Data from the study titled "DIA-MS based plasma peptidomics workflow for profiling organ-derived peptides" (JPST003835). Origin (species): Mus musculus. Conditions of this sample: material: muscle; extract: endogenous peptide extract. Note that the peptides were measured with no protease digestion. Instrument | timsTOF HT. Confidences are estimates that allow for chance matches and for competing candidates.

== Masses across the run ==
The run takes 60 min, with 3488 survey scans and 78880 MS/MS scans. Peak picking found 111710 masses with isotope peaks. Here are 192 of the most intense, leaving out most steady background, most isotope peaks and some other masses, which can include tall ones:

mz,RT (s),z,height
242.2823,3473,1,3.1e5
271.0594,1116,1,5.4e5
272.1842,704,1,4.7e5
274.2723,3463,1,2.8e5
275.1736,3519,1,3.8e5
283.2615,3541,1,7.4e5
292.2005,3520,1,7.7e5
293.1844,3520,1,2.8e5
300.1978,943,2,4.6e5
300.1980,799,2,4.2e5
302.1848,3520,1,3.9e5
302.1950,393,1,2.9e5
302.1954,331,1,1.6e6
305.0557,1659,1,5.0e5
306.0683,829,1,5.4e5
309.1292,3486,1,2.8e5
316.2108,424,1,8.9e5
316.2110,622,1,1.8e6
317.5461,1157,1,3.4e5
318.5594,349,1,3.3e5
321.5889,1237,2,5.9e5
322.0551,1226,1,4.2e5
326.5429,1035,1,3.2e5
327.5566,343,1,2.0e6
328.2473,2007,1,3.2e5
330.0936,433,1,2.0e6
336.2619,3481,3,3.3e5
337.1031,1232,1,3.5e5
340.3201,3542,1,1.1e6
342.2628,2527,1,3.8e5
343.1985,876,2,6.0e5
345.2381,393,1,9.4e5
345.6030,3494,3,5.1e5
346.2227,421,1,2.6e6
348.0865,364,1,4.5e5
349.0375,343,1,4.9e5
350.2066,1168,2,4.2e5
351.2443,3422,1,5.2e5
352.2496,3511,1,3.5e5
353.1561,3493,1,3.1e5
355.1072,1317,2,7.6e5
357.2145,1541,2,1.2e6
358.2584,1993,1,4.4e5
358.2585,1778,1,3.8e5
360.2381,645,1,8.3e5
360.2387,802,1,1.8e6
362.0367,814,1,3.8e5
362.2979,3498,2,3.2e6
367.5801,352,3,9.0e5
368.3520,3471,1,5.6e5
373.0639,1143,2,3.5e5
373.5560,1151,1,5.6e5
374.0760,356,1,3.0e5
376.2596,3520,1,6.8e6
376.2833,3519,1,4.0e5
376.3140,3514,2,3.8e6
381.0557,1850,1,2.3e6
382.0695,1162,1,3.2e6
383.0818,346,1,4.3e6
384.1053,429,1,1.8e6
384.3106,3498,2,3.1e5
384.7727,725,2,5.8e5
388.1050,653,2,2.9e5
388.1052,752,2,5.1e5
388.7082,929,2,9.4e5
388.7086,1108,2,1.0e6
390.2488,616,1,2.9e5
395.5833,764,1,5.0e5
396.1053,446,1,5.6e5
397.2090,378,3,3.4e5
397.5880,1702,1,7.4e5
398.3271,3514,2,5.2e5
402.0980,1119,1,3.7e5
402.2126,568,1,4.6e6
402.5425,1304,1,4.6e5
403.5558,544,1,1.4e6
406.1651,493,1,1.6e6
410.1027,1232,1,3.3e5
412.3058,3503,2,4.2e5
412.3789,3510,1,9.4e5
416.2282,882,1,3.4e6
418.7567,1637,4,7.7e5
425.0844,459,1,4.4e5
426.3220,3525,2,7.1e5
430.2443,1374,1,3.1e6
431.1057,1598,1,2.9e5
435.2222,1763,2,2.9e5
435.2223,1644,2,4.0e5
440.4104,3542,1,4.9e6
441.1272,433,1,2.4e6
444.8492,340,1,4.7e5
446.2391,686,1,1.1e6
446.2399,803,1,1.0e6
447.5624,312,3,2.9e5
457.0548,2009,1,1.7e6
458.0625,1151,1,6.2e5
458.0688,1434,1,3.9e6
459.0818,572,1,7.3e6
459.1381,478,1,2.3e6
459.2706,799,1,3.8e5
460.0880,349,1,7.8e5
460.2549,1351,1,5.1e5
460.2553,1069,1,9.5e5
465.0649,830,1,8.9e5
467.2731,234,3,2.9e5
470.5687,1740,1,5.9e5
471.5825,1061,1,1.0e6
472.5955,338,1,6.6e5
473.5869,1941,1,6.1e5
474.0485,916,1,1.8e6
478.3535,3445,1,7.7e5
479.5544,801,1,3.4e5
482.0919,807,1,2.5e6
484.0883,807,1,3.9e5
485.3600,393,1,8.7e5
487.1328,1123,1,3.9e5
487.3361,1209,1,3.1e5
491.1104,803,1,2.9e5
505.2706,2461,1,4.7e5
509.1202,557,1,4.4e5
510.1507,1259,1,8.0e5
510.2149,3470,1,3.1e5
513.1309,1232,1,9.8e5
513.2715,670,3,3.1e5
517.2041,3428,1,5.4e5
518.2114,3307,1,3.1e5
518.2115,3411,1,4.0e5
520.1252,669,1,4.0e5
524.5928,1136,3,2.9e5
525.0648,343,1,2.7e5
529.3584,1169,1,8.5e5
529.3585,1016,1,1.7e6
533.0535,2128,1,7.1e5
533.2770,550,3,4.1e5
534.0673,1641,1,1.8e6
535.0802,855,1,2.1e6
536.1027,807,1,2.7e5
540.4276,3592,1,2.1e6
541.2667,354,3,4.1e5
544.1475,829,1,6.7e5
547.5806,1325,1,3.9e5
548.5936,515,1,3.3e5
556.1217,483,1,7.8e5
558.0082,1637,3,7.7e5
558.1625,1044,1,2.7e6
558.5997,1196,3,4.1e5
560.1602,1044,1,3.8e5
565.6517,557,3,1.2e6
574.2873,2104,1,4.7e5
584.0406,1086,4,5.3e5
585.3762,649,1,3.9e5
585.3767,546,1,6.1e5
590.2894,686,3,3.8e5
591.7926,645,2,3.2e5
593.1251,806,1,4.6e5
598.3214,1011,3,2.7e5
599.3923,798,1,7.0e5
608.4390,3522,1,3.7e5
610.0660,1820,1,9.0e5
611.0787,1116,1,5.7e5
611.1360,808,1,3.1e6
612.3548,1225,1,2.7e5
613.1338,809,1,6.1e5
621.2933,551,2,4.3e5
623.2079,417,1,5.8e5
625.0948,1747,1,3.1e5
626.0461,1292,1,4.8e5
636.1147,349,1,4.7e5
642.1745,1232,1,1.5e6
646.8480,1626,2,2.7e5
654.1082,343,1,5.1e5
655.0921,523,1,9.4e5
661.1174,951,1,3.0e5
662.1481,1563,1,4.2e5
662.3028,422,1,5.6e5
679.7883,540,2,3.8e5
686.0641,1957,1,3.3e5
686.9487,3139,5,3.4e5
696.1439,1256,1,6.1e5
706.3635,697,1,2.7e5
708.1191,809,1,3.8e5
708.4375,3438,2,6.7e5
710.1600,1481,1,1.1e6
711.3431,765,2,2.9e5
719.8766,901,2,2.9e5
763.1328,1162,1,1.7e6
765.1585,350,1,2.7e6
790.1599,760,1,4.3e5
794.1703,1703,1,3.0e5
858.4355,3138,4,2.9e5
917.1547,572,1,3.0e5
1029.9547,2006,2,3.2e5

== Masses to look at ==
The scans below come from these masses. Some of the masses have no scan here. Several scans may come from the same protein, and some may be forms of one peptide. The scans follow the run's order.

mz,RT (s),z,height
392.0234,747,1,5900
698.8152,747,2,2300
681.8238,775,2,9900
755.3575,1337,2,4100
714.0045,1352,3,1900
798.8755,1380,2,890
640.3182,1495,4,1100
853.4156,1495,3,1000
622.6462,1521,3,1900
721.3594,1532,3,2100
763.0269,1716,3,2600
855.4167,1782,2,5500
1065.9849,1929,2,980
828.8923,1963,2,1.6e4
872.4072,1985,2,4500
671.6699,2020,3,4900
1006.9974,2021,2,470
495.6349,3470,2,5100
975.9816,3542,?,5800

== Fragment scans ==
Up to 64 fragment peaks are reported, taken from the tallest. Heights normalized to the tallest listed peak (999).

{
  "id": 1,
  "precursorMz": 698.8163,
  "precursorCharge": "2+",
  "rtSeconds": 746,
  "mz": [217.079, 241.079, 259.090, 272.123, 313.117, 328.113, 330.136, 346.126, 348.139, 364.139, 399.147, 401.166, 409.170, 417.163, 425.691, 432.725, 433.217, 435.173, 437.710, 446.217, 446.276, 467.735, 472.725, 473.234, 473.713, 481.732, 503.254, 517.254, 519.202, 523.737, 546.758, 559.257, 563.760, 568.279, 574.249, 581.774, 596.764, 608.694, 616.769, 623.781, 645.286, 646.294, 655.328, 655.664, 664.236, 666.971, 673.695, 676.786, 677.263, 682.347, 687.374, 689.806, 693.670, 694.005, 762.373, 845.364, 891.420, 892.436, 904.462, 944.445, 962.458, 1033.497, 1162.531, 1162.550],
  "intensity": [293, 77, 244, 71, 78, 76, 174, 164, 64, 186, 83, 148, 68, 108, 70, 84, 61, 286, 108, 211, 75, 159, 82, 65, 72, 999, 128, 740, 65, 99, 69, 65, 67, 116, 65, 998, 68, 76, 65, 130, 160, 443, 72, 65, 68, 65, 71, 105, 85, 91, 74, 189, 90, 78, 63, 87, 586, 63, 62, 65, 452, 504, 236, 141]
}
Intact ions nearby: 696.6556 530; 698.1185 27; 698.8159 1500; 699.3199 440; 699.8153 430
Proposed sequence: FGIKGGSDEAAEES
Confidence: 99%
Source protein: Svs2 protein (Semg1, Q3B802)
What each peak is: {"y3 +EES": 364.14, "y4 +A": 435.17, "y12(2+)": 596.76, "b4": 446.28, "b8": 762.37, "b9 +E": 891.42, "b9(2+)": 446.22, "b10 +A": 962.46, "b10(2+)": 481.73, "b11 +A": 1033.50, "b11(2+)": 517.25, "b12 +E": 1162.53, "b12(2+)": 581.77, "b13(2+) +E": 646.29, "y2-18": 217.08, "y3-18": 346.13, "y4-18": 417.16, "y13-17(2+)": 616.77, "b10-18": 944.45, "b10-18(2+)": 472.73, "precursor-18(2+)": 689.81, "internal EAA": 272.12, "internal EAAE": 401.17}

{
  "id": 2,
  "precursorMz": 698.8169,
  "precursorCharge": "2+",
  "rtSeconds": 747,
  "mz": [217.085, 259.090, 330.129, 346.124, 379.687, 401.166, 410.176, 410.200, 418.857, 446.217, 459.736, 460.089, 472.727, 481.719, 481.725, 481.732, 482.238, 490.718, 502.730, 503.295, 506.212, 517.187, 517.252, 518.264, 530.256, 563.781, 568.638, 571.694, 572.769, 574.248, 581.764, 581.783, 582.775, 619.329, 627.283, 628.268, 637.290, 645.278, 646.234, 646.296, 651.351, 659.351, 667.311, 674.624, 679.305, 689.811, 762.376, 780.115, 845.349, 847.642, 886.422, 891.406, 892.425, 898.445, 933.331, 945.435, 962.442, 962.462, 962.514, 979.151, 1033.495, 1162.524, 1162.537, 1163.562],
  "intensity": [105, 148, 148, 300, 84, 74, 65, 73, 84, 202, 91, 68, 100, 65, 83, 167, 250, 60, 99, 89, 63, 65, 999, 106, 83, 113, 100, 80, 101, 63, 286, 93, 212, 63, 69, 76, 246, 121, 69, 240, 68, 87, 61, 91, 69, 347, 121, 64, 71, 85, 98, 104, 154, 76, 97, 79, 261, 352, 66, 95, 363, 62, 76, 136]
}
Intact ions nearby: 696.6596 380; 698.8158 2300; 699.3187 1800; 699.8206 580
Same precursor as scan 1 and at about the same time. Recurring here: that scan's b9(2+), b10, b10(2+), b11, b11(2+), b12, b12(2+) and b13(2+).
Proposed sequence: FGIKGGSDEAAEES
Confidence: 99%
Source protein: Svs2 protein (Semg1, Q3B802)
What each peak is: {"y5": 506.21, "b5": 503.30, "b8 +GSD": 762.38, "b9 +E": 891.41, "b9(2+)": 446.22, "b10 +A": 962.46, "b10(2+)": 481.73, "b11 +A": 1033.50, "b11(2+)": 517.25, "b12 +E": 1162.54, "b12(2+)": 581.76, "b13(2+) +E": 646.30, "y2-18": 217.09, "y3-18": 346.12, "y10-18": 933.33, "b10-17": 945.44, "b10-18(2+)": 472.73, "b12-18(2+)": 572.77, "b13-18(2+)": 637.29, "precursor-18(2+)": 689.81, "internal EE": 259.09, "internal AEE": 330.13, "internal EAAE": 401.17}

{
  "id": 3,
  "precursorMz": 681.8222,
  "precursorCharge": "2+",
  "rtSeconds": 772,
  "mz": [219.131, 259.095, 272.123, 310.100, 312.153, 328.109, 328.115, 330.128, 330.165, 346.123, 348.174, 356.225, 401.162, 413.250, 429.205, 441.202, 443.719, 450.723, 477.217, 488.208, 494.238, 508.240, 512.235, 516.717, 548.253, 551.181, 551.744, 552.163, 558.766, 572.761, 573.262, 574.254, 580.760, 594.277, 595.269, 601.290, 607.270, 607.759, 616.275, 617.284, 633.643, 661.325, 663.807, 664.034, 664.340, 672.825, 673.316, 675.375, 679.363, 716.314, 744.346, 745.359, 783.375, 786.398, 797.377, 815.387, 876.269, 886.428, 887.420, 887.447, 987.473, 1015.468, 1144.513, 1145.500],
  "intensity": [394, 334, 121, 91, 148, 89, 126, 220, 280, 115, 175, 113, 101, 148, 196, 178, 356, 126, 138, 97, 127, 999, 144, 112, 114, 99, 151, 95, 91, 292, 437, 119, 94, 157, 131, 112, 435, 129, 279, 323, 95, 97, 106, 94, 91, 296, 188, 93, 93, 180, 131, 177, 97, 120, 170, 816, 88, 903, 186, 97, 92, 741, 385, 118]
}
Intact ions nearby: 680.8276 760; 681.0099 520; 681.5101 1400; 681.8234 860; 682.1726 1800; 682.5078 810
Proposed sequence: GIKGGSDEAAEESL
Confidence: 99%
Source protein: Svs2 protein (Semg1, Q3B802)
What each peak is: {"y2 +SL": 219.13, "y3 +E": 348.17, "y4 +E": 477.22, "y5 +A": 548.25, "b4": 356.23, "b5 +G": 413.25, "b8 +SDE": 744.35, "b9 +A": 815.39, "b10 +A": 886.43, "b10(2+)": 443.72, "b11 +E": 1015.47, "b11(2+)": 508.24, "b12 +E": 1144.51, "b12(2+)": 572.76, "b13(2+) +S": 616.28, "y3-18": 330.17, "y6-18": 601.29, "b9-18": 797.38, "b13-18(2+)": 607.27, "b13-17(2+)": 607.76, "a11": 987.47, "precursor-18(2+)": 672.83, "precursor-17(2+)": 673.32, "internal EAA": 272.12, "internal EES-18": 328.12, "internal AEE": 330.13, "internal EES": 346.12}

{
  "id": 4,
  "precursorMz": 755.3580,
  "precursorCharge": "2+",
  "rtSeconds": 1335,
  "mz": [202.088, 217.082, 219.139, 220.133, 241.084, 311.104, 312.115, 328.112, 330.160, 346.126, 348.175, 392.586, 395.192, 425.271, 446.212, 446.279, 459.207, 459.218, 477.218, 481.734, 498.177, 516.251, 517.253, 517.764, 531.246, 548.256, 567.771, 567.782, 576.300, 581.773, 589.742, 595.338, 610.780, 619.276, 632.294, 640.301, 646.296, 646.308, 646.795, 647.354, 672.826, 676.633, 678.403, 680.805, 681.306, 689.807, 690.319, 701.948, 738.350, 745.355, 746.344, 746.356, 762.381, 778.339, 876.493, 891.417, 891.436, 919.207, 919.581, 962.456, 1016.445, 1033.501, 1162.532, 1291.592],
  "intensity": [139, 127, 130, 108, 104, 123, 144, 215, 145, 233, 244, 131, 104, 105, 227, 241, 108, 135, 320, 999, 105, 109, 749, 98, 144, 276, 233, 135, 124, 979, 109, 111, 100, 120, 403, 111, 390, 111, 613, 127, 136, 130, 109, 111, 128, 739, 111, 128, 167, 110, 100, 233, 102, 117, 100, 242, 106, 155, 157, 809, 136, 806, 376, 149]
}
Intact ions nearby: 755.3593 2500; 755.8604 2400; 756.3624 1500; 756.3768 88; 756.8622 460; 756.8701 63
Relative to scan 2, this peptide measures about 113.08 Da heavier. The peaks in common include that scan's b9(2+), b10, b10(2+), b11, b11(2+), b12, b12(2+) and b13(2+).
Proposed sequence: FGIKGGSDEAAEESL
Confidence: 98%
Source protein: Svs2 protein (Semg1, Q3B802)
What each peak is: {"y3 +ESL": 348.18, "y4 +E": 477.22, "y5 +A": 548.26, "b4": 446.28, "b7 +GGS": 647.35, "b8 +D": 762.38, "b9 +E": 891.42, "b9(2+)": 446.21, "b10 +A": 962.46, "b10(2+)": 481.73, "b11 +A": 1033.50, "b11(2+)": 517.25, "b12 +E": 1162.53, "b12(2+)": 581.77, "b13 +E": 1291.59, "b13(2+)": 646.30, "b14(2+) +S": 689.81, "y3-18": 330.16, "y4-18": 459.21, "y14-18(2+)": 672.83, "b8-17": 745.36, "b14-18(2+)": 680.81, "b14-17(2+)": 681.31, "precursor-18(2+)": 746.36, "internal ES": 217.08, "internal EES-18": 328.11, "internal EES": 346.13, "b13(2+)+i": 646.80}

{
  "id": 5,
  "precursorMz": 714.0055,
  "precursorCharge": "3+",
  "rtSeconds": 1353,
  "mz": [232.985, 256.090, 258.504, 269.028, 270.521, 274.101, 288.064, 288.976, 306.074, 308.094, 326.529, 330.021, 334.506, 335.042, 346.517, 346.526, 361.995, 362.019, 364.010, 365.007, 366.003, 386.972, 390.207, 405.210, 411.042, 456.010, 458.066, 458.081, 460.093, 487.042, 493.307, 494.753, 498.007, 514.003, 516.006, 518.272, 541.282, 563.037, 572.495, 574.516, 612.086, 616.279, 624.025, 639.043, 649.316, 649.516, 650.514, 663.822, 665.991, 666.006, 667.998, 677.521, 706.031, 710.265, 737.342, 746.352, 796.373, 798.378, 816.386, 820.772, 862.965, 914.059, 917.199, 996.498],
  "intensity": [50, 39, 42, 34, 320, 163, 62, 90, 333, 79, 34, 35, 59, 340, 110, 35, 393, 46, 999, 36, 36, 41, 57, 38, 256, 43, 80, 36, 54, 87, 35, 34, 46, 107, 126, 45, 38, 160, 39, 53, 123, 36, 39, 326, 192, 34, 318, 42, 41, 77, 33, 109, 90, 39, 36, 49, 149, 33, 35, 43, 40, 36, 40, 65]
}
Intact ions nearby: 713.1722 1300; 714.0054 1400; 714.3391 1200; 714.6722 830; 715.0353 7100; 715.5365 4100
Proposed sequence: GIKGGSDEAAEESLFMQSQR
Confidence: 90%
Source protein: Svs2 protein (Semg1, Q3B802)
What each peak is: {"y3 +SQR": 390.21, "y4 +Q": 518.27, "y5 +M": 649.32, "y6 +F": 796.37, "y8 +SL": 996.50, "b13(2+)": 616.28, "b15(2+) +LF": 746.35, "b9-17": 798.38, "b14-18(2+)": 663.82, "b15-18(2+)": 737.34}

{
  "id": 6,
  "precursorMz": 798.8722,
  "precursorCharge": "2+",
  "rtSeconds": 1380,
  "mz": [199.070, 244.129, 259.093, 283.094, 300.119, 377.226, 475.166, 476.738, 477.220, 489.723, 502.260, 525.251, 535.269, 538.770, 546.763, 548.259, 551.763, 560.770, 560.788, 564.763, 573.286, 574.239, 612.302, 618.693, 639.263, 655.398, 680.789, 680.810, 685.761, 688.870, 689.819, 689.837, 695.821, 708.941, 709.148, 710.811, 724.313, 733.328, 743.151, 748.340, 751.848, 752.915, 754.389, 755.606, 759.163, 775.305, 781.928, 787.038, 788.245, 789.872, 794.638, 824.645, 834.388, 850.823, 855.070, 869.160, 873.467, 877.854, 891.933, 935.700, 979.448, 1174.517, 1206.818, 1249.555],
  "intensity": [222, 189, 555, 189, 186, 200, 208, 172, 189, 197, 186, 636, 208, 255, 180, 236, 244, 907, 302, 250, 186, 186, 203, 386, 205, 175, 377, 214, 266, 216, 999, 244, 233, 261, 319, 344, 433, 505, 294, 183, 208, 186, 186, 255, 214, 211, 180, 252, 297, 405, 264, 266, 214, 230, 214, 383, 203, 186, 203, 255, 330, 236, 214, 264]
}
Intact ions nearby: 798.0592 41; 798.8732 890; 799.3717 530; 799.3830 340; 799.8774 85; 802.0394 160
Compared with scan 4, this peptide measures about 87.03 Da heavier. Recurring here: that scan's y4 and y5. Moved by the same mass, divided by the ion's charge: that scan's b10(2+) to 525.25 (b11(2+) here), b11(2+) to 560.77 (b12(2+) here), b13(2+) to 689.82 (b14(2+) here), b14(2+) to 733.33 (b15(2+) here).
Proposed sequence: SFGIKGGSDEAAEESL
Confidence: 90%
Source protein: Svs2 protein (Semg1, Q3B802)
What each peak is: {"y4": 477.22, "y5 +A": 548.26, "y7 +EA": 748.34, "b11(2+)": 525.25, "b12(2+) +A": 560.77, "b14(2+) +EE": 689.82, "b15(2+) +S": 733.33, "y12-18": 1174.52, "b12-18(2+)": 551.76, "b14-18(2+)": 680.81, "precursor-18(2+)": 789.87}

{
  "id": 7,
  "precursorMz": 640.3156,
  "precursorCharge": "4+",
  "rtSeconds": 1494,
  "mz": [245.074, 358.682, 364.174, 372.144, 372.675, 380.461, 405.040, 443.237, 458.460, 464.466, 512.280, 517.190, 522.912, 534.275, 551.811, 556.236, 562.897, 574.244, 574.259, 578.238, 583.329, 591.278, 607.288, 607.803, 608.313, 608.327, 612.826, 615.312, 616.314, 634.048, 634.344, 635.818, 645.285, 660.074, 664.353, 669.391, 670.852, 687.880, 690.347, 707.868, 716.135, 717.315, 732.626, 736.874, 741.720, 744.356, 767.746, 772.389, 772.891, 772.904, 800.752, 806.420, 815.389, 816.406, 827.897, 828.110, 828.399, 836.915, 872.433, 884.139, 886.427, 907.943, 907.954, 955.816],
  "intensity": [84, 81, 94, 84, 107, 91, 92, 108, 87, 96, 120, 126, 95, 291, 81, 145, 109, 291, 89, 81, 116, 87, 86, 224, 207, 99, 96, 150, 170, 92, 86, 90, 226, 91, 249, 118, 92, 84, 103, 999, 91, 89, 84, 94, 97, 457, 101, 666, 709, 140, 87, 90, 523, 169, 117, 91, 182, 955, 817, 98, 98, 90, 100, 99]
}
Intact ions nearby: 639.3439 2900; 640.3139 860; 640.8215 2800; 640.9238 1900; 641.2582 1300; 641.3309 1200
Compared with scan 3, this peptide measures about 1195.60 Da heavier. Recurring here: that scan's b8, b9 and b10.
Proposed sequence: GIKGGSDEAAEESLFMQSQRRVY
Confidence: 90%
Source protein: Svs2 protein (Semg1, Q3B802)
What each peak is: {"y8(2+)": 534.28, "y9(2+) +F": 607.80, "y10(2+) +L": 664.35, "y10(3+)": 443.24, "y11(2+) +S": 707.87, "y12(2+) +E": 772.39, "y13(2+) +E": 836.92, "y14(2+) +A": 872.43, "y15(2+) +A": 907.94, "b7": 615.31, "b8 +E": 744.36, "b8(2+)": 372.68, "b9 +A": 815.39, "b10 +A": 886.43, "y13-18(2+)": 827.90, "y13-17(2+)": 828.40, "precursor-18(4+)": 635.82, "y12(2+)+i": 772.89}

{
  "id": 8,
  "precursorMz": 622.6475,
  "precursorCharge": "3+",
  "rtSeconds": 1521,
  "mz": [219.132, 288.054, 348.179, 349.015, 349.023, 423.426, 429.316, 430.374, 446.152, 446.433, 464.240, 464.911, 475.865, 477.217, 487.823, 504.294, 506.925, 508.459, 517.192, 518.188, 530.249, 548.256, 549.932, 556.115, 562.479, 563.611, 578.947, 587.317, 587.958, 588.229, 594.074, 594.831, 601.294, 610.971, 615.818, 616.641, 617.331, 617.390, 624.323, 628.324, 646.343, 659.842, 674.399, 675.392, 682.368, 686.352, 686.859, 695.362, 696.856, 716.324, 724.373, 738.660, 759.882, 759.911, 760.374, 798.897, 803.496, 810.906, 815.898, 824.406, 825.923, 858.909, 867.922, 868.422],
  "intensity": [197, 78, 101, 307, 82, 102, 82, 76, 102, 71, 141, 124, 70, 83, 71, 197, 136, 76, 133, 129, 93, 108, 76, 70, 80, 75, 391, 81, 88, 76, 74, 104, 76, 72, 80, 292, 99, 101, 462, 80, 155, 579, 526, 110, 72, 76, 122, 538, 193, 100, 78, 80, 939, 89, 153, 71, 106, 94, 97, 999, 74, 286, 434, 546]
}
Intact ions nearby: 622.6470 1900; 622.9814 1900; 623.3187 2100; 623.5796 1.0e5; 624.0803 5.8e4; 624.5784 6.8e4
Against scan 6, the neutral mass is about 269.19 Da heavier. The peaks in common include that scan's y4 and y5. Shifted by that mass, divided by the ion's charge: that scan's b11(2+) to 659.84 (b13(2+) here), b12(2+) to 695.36 (b14(2+) here), b14(2+) to 824.41 (b16(2+) here), b15(2+) to 867.92 (b17(2+) here).
Proposed sequence: RLSFGIKGGSDEAAEESL
Confidence: 90%
Source protein: Svs2 protein (Semg1, Q3B802)
What each peak is: {"y2 +SL": 219.13, "y3 +E": 348.18, "y4 +E": 477.22, "y5 +A": 548.26, "b4": 504.29, "b6 +GI": 674.40, "b12(2+)": 624.32, "b13(2+) +A": 659.84, "b14(2+) +A": 695.36, "b15(2+) +E": 759.88, "b16(2+) +E": 824.41, "b17(2+) +S": 867.92, "y5-18": 530.25, "b14-18(2+)": 686.35, "b16-17(2+)": 815.90, "b17-18(2+)": 858.91, "precursor-18(3+)": 616.64, "b14-18(2+)+i": 686.86, "b17(2+)+i": 868.42}

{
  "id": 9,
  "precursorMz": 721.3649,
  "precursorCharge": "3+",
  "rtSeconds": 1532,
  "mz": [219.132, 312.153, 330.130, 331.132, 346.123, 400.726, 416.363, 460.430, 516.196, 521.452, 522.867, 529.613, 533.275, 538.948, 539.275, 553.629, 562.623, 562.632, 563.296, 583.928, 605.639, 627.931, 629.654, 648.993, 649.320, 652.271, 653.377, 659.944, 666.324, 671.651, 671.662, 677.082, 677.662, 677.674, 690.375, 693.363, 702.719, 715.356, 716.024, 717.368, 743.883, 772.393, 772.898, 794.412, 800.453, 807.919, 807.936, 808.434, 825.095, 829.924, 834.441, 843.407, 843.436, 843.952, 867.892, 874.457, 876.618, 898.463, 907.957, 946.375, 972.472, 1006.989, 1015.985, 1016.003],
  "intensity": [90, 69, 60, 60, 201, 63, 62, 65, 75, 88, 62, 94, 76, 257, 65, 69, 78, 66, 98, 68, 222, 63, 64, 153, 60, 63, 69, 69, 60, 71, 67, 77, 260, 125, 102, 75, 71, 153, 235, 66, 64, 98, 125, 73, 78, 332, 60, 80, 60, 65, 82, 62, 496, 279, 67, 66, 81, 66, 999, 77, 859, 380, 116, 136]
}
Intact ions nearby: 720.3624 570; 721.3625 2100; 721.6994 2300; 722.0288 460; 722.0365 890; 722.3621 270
Against scan 8, this peptide measures about 296.15 Da heavier. The peaks in common include that scan's y2. Moved by the same mass, divided by the ion's charge: scan 8's b4 to 800.45 (b7 here), b12(2+) to 772.39 (b15(2+) here), b13(2+) to 807.92 (b16(2+) here), b14(2+) to 843.44 (b17(2+) here), b15(2+) to 907.96 (b18(2+) here).
Proposed sequence: (-17.03)-QKGRLSFGIKGGSDEAAEESL
Confidence: 90%
Source protein: Svs2 protein (Semg1, Q3B802)
What each peak is: {"y2 +SL": 219.13, "b6": 653.38, "b7 +F": 800.45, "b7(2+)": 400.73, "b15(2+)": 772.39, "b16(2+) +A": 807.92, "b17(2+) +A": 843.44, "b18(2+) +E": 907.96, "b19(2+) +E": 972.47, "b20(2+) +S": 1015.99, "b17-18(2+)": 834.44, "b20-18(2+)": 1006.99, "precursor-18(3+)": 715.36, "internal AEE": 330.13, "internal EES": 346.12, "b15(2+)+i": 772.90}

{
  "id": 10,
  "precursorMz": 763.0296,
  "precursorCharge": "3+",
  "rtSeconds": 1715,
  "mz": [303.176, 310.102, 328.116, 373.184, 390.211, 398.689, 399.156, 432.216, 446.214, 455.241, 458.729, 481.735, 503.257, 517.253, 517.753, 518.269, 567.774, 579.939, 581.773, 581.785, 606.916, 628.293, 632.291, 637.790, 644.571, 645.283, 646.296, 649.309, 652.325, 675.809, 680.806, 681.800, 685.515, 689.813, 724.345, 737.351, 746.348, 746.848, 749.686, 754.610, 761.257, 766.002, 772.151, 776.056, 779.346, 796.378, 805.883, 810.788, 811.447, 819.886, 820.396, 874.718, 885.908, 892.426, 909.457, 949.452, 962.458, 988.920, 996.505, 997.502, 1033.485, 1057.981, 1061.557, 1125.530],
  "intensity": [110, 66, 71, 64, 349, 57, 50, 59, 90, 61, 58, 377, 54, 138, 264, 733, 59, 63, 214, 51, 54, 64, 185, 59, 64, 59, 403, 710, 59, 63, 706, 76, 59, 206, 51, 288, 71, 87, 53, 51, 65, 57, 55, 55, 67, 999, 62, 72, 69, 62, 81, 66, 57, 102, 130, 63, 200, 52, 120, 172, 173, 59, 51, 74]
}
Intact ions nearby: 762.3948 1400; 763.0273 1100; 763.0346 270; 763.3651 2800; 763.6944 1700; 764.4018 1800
Relative to scan 5, this peptide measures about 147.07 Da heavier. Shared peaks include scan 5's y3, y4, y5, y6 and y8. Moved by the same mass, divided by the ion's charge: that scan's b13(2+) to 689.81 (b14(2+) here), b15(2+) to 819.89 (b16(2+) here).
Proposed sequence: FGIKGGSDEAAEESLFMQSQR
Confidence: 99%
Source protein: Svs2 protein (Semg1, Q3B802)
What each peak is: {"y2 +QR": 303.18, "y3 +S": 390.21, "y4 +Q": 518.27, "y5 +M": 649.31, "y6 +F": 796.38, "y6(2+)": 398.69, "y7 +L": 909.46, "y7(2+)": 455.24, "y8 +S": 996.51, "y9 +E": 1125.53, "b9(2+)": 446.21, "b10 +A": 962.46, "b10(2+)": 481.74, "b11 +A": 1033.49, "b11(2+)": 517.25, "b12(2+) +E": 581.77, "b13(2+) +E": 646.30, "b14(2+) +S": 689.81, "b15(2+) +L": 746.35, "b16(2+) +F": 819.89, "b18(2+) +MQ": 949.45, "y3-17": 373.18, "y5-17": 632.29, "y6-17": 779.35, "y7-17": 892.43, "b13-17(2+)": 637.79, "b14-18(2+)": 680.81, "b15-18(2+)": 737.35, "b15(2+)+i": 746.85}

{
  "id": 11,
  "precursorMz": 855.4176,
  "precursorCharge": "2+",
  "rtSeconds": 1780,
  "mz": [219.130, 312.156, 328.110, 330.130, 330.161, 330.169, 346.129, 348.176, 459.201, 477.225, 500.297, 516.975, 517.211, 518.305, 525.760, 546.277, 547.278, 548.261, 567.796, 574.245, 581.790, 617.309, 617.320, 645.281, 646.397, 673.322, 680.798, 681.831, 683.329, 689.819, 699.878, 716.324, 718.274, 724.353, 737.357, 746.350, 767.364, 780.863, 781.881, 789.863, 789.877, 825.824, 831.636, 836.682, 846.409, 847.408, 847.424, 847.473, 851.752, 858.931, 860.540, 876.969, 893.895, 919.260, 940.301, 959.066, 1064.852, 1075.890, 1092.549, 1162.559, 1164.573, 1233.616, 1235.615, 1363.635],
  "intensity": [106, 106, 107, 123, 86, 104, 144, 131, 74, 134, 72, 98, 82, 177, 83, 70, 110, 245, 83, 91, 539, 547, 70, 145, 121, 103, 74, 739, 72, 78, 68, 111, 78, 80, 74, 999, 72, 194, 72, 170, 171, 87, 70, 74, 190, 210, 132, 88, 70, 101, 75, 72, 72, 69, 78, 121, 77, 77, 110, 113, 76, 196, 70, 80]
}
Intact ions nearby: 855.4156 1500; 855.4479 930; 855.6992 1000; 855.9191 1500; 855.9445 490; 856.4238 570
Compared with scan 6, the neutral mass is about 113.09 Da heavier. Shared peaks include that scan's y4 and y5. Shifted by that mass, divided by the ion's charge: that scan's b11(2+) to 581.79 (b12(2+) here), b12(2+) to 617.31 (b13(2+) here), b14(2+) to 746.35 (b15(2+) here), b15(2+) to 789.86 (b16(2+) here).
Proposed sequence: LSFGIKGGSDEAAEESL
Confidence: 99%
Source protein: Svs2 protein (Semg1, Q3B802)
What each peak is: {"y2 +SL": 219.13, "y3 +E": 348.18, "y4 +E": 477.23, "y5 +A": 548.26, "b5": 518.31, "b6 +K": 646.40, "b9 +GGS": 847.47, "b11(2+) +DE": 546.28, "b12 +A": 1162.56, "b12(2+)": 581.79, "b13 +A": 1233.62, "b13(2+)": 617.31, "b14(2+) +E": 681.83, "b15(2+) +E": 746.35, "b16(2+) +S": 789.86, "y3-18": 330.17, "y4-18": 459.20, "b14-17(2+)": 673.32, "b15-18(2+)": 737.36, "b16-18(2+)": 780.86, "precursor-18(2+)": 846.41, "internal AEE": 330.13}

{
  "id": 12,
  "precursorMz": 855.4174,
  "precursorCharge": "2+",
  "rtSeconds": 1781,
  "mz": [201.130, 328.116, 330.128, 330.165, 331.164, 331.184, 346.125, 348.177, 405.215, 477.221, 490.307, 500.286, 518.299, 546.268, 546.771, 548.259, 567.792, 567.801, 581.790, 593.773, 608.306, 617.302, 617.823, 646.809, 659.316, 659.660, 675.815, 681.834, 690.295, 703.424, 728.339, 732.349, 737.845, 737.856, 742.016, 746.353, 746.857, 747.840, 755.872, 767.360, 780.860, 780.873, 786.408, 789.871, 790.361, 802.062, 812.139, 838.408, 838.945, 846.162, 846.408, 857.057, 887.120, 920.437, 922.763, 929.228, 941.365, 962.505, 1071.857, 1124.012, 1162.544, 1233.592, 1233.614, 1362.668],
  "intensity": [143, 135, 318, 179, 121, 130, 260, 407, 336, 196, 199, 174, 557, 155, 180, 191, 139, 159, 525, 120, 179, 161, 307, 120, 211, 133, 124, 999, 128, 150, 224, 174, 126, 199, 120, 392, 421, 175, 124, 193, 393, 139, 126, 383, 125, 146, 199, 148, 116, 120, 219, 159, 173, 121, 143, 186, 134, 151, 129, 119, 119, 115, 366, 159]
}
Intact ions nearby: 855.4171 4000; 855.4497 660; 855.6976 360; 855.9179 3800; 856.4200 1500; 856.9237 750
Same precursor as scan 11 and at about the same time. Shared peaks include scan 11's b12(2+), b13, b14(2+), b15(2+), b16(2+), y3, y4 and y5.
Proposed sequence: LSFGIKGGSDEAAEESL
Confidence: 99%
Source protein: Svs2 protein (Semg1, Q3B802)
What each peak is: {"y3 +ESL": 348.18, "y4 +E": 477.22, "y5 +A": 548.26, "b4": 405.22, "b5 +I": 518.30, "b7 +KG": 703.42, "b10 +GSD": 962.51, "b11(2+) +E": 546.27, "b12(2+) +A": 581.79, "b13 +A": 1233.61, "b14 +E": 1362.67, "b14(2+)": 681.83, "b15(2+) +E": 746.35, "b16(2+) +S": 789.87, "y3-18": 330.17, "y15-17(2+)": 746.86, "y16-17(2+)": 790.36, "b5-18": 500.29, "b13-18(2+)": 608.31, "b15-17(2+)": 737.85, "b16-18(2+)": 780.86, "a5": 490.31, "precursor-18(2+)": 846.41, "internal EES-18": 328.12, "internal AEE": 330.13, "internal EES": 346.13, "b11(2+)+i": 546.77}

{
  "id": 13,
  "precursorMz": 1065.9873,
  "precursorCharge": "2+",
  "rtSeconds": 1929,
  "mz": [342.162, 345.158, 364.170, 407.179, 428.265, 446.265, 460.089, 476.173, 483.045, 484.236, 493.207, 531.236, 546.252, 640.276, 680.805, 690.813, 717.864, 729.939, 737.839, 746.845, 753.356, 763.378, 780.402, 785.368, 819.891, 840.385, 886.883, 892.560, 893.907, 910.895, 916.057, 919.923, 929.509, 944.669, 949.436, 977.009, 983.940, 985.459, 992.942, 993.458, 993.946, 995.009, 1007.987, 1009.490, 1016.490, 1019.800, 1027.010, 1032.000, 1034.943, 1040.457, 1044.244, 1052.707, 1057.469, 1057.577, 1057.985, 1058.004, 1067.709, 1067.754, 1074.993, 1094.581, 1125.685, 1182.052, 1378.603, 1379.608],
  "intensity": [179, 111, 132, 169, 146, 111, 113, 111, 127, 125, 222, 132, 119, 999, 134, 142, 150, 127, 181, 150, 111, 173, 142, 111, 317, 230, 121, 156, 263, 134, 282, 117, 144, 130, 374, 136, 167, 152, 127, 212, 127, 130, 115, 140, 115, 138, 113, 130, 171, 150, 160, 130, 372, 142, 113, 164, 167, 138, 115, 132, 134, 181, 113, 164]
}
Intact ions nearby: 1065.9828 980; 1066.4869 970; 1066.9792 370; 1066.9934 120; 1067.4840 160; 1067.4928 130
Relative to scan 10, the neutral mass is about 156.11 Da lighter. Shared peaks include scan 10's b16(2+) and b18(2+). Moved by the same mass: that scan's y5 to 493.21 (y4 here), y6 to 640.28 (y5 here), y7 to 753.36 (y6 here), y8 to 840.39 (y7 here).
Proposed sequence: FGIKGGSDEAAEESLFMQSQ
Confidence: 90%
Source protein: Svs2 protein (Semg1, Q3B802)
What each peak is: {"y4": 493.21, "y5 +F": 640.28, "y6 +L": 753.36, "y7 +S": 840.39, "b14": 1378.60, "b16(2+) +LF": 819.89, "b18(2+) +MQ": 949.44, "b19(2+) +S": 992.94, "y4-17": 476.17, "b4-18": 428.27, "b14-18(2+)": 680.81, "b15-17(2+)": 737.84, "b19-18(2+)": 983.94, "precursor-17(2+)": 1057.47, "b14+i": 1379.61}

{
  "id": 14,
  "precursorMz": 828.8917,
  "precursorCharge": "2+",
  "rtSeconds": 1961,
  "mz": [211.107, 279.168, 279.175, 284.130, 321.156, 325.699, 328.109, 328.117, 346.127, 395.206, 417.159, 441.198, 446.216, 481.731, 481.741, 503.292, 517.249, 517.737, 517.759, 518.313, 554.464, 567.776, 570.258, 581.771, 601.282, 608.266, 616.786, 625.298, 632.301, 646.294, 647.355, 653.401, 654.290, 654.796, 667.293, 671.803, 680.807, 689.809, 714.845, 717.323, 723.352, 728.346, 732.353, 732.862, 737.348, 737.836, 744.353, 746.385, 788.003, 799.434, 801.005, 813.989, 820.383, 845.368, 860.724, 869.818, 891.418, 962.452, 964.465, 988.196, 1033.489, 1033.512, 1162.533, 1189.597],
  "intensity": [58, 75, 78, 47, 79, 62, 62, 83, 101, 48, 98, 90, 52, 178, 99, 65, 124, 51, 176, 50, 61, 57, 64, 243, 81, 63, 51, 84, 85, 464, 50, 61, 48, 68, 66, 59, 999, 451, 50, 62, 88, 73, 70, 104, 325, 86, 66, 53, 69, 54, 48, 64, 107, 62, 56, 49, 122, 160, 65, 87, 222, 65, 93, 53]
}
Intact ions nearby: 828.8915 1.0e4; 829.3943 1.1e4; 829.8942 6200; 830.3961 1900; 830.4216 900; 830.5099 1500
Relative to scan 4, the neutral mass is about 147.07 Da heavier. Shared peaks include that scan's b10, b10(2+), b11, b11(2+), b12, b12(2+), b13(2+) and b14(2+).
Proposed sequence: FGIKGGSDEAAEESLF
Confidence: 99%
Source protein: Svs2 protein (Semg1, Q3B802)
What each peak is: {"y2 +LF": 279.17, "b5": 503.29, "b7 +GS": 647.36, "b9 +DE": 891.42, "b9(2+)": 446.22, "b10 +A": 962.45, "b10(2+)": 481.73, "b11 +A": 1033.49, "b11(2+)": 517.25, "b12 +E": 1162.53, "b12(2+)": 581.77, "b13(2+) +E": 646.29, "b14(2+) +S": 689.81, "b14-18(2+)": 680.81, "b15-18(2+)": 737.35, "b15-17(2+)": 737.84, "precursor-17(2+)": 820.38, "internal AEES": 417.16}

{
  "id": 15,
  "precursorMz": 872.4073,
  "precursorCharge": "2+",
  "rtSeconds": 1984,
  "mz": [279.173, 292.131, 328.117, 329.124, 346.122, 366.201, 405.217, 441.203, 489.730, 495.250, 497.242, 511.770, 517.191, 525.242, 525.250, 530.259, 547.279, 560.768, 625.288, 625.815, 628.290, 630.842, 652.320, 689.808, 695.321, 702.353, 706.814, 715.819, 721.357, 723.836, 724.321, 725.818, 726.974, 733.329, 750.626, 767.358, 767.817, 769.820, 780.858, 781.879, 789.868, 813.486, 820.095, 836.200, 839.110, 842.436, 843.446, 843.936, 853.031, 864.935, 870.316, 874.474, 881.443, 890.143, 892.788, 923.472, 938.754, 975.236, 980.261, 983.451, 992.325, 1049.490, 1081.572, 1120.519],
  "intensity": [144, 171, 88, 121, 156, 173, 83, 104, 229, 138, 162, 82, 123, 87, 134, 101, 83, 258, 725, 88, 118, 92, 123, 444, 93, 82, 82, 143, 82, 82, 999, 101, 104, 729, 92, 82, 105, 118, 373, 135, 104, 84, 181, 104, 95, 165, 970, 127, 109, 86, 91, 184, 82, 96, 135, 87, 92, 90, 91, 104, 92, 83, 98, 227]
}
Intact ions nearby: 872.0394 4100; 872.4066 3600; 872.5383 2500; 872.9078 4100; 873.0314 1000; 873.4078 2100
Compared with scan 14, this peptide measures about 87.03 Da heavier. Shared peaks include that scan's y2. Moved by the same mass, divided by the ion's charge: that scan's b9(2+) to 489.73 (b10(2+) here), b10 to 1049.49 (b11 here), b10(2+) to 525.25 (b11(2+) here), b11 to 1120.52 (b12 here), b11(2+) to 560.77 (b12(2+) here).
Proposed sequence: SFGIKGGSDEAAEESLF
Confidence: 99%
Source protein: Svs2 protein (Semg1, Q3B802)
What each peak is: {"y2 +LF": 279.17, "y3 +S": 366.20, "y4 +E": 495.25, "y6 +AE": 695.32, "b3 +SFG": 292.13, "b4 +I": 405.22, "b10(2+)": 489.73, "b11 +A": 1049.49, "b11(2+)": 525.25, "b12 +A": 1120.52, "b12(2+)": 560.77, "b13(2+) +E": 625.29, "b14(2+) +E": 689.81, "b15(2+) +S": 733.33, "b16(2+) +L": 789.87, "b15-18(2+)": 724.32, "b16-18(2+)": 780.86}

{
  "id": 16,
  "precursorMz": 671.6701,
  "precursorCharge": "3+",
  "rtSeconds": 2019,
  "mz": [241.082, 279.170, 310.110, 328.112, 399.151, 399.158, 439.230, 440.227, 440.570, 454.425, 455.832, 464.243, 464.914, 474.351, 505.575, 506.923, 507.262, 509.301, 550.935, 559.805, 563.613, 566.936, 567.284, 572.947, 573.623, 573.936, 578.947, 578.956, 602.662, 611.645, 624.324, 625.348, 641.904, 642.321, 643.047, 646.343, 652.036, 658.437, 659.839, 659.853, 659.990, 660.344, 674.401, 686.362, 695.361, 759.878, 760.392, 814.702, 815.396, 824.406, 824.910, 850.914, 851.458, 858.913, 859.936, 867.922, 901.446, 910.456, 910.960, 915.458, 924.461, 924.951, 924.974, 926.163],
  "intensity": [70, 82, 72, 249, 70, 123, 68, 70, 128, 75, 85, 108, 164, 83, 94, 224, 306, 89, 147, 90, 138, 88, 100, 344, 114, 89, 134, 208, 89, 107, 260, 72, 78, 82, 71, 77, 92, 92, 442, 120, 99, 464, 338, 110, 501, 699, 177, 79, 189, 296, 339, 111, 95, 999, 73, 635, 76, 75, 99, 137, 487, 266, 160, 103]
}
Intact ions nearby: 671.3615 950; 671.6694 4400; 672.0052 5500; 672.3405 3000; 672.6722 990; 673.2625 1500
Relative to scan 8, the neutral mass is about 147.07 Da heavier. The peaks in common include scan 8's b6, b12(2+), b13(2+), b14(2+), b15(2+), b16(2+) and b17(2+).
Proposed sequence: RLSFGIKGGSDEAAEESLF
Confidence: 99%
Source protein: Svs2 protein (Semg1, Q3B802)
What each peak is: {"y2 +LF": 279.17, "b6": 674.40, "b11(2+)": 559.81, "b12(2+) +E": 624.32, "b13(2+) +A": 659.84, "b14(2+) +A": 695.36, "b15(2+) +E": 759.88, "b16(2+) +E": 824.41, "b17(2+) +S": 867.92, "b18(2+) +L": 924.46, "b14-18(2+)": 686.36, "b16-18(2+)": 815.40, "b17-18(2+)": 858.91, "b18-18(2+)": 915.46, "b13(2+)+i": 660.34, "b16(2+)+i": 824.91}

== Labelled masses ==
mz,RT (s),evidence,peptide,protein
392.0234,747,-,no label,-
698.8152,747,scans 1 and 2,FGIKGGSDEAAEES,Semg1
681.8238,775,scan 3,GIKGGSDEAAEESL,Semg1
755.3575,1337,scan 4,FGIKGGSDEAAEESL,Semg1
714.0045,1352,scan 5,GIKGGSDEAAEESLFMQSQR,Semg1
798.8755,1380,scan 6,SFGIKGGSDEAAEESL,Semg1
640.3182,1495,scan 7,GIKGGSDEAAEESLFMQSQRRVY,Semg1
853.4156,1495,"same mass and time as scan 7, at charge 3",GIKGGSDEAAEESLFMQSQRRVY,Semg1
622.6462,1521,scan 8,RLSFGIKGGSDEAAEESL,Semg1
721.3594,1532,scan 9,(-17.03)-QKGRLSFGIKGGSDEAAEESL,Semg1
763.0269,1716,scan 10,FGIKGGSDEAAEESLFMQSQR,Semg1
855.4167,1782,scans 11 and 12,LSFGIKGGSDEAAEESL,Semg1
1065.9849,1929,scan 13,FGIKGGSDEAAEESLFMQSQ,Semg1
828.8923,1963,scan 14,FGIKGGSDEAAEESLF,Semg1
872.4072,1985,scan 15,SFGIKGGSDEAAEESLF,Semg1
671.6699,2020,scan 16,RLSFGIKGGSDEAAEESLF,Semg1
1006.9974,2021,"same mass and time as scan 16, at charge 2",RLSFGIKGGSDEAAEESLF,Semg1
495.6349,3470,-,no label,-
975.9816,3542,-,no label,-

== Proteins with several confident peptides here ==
- Scans 1, 2, 3, 4, 5, 6, 7, 8, 9, 10, 11, 12, 13, 14, 15 and 16: 14 peptides of Svs2 protein (Semg1, Q3B802). These scans cover residues 43-72 of its 409 residues.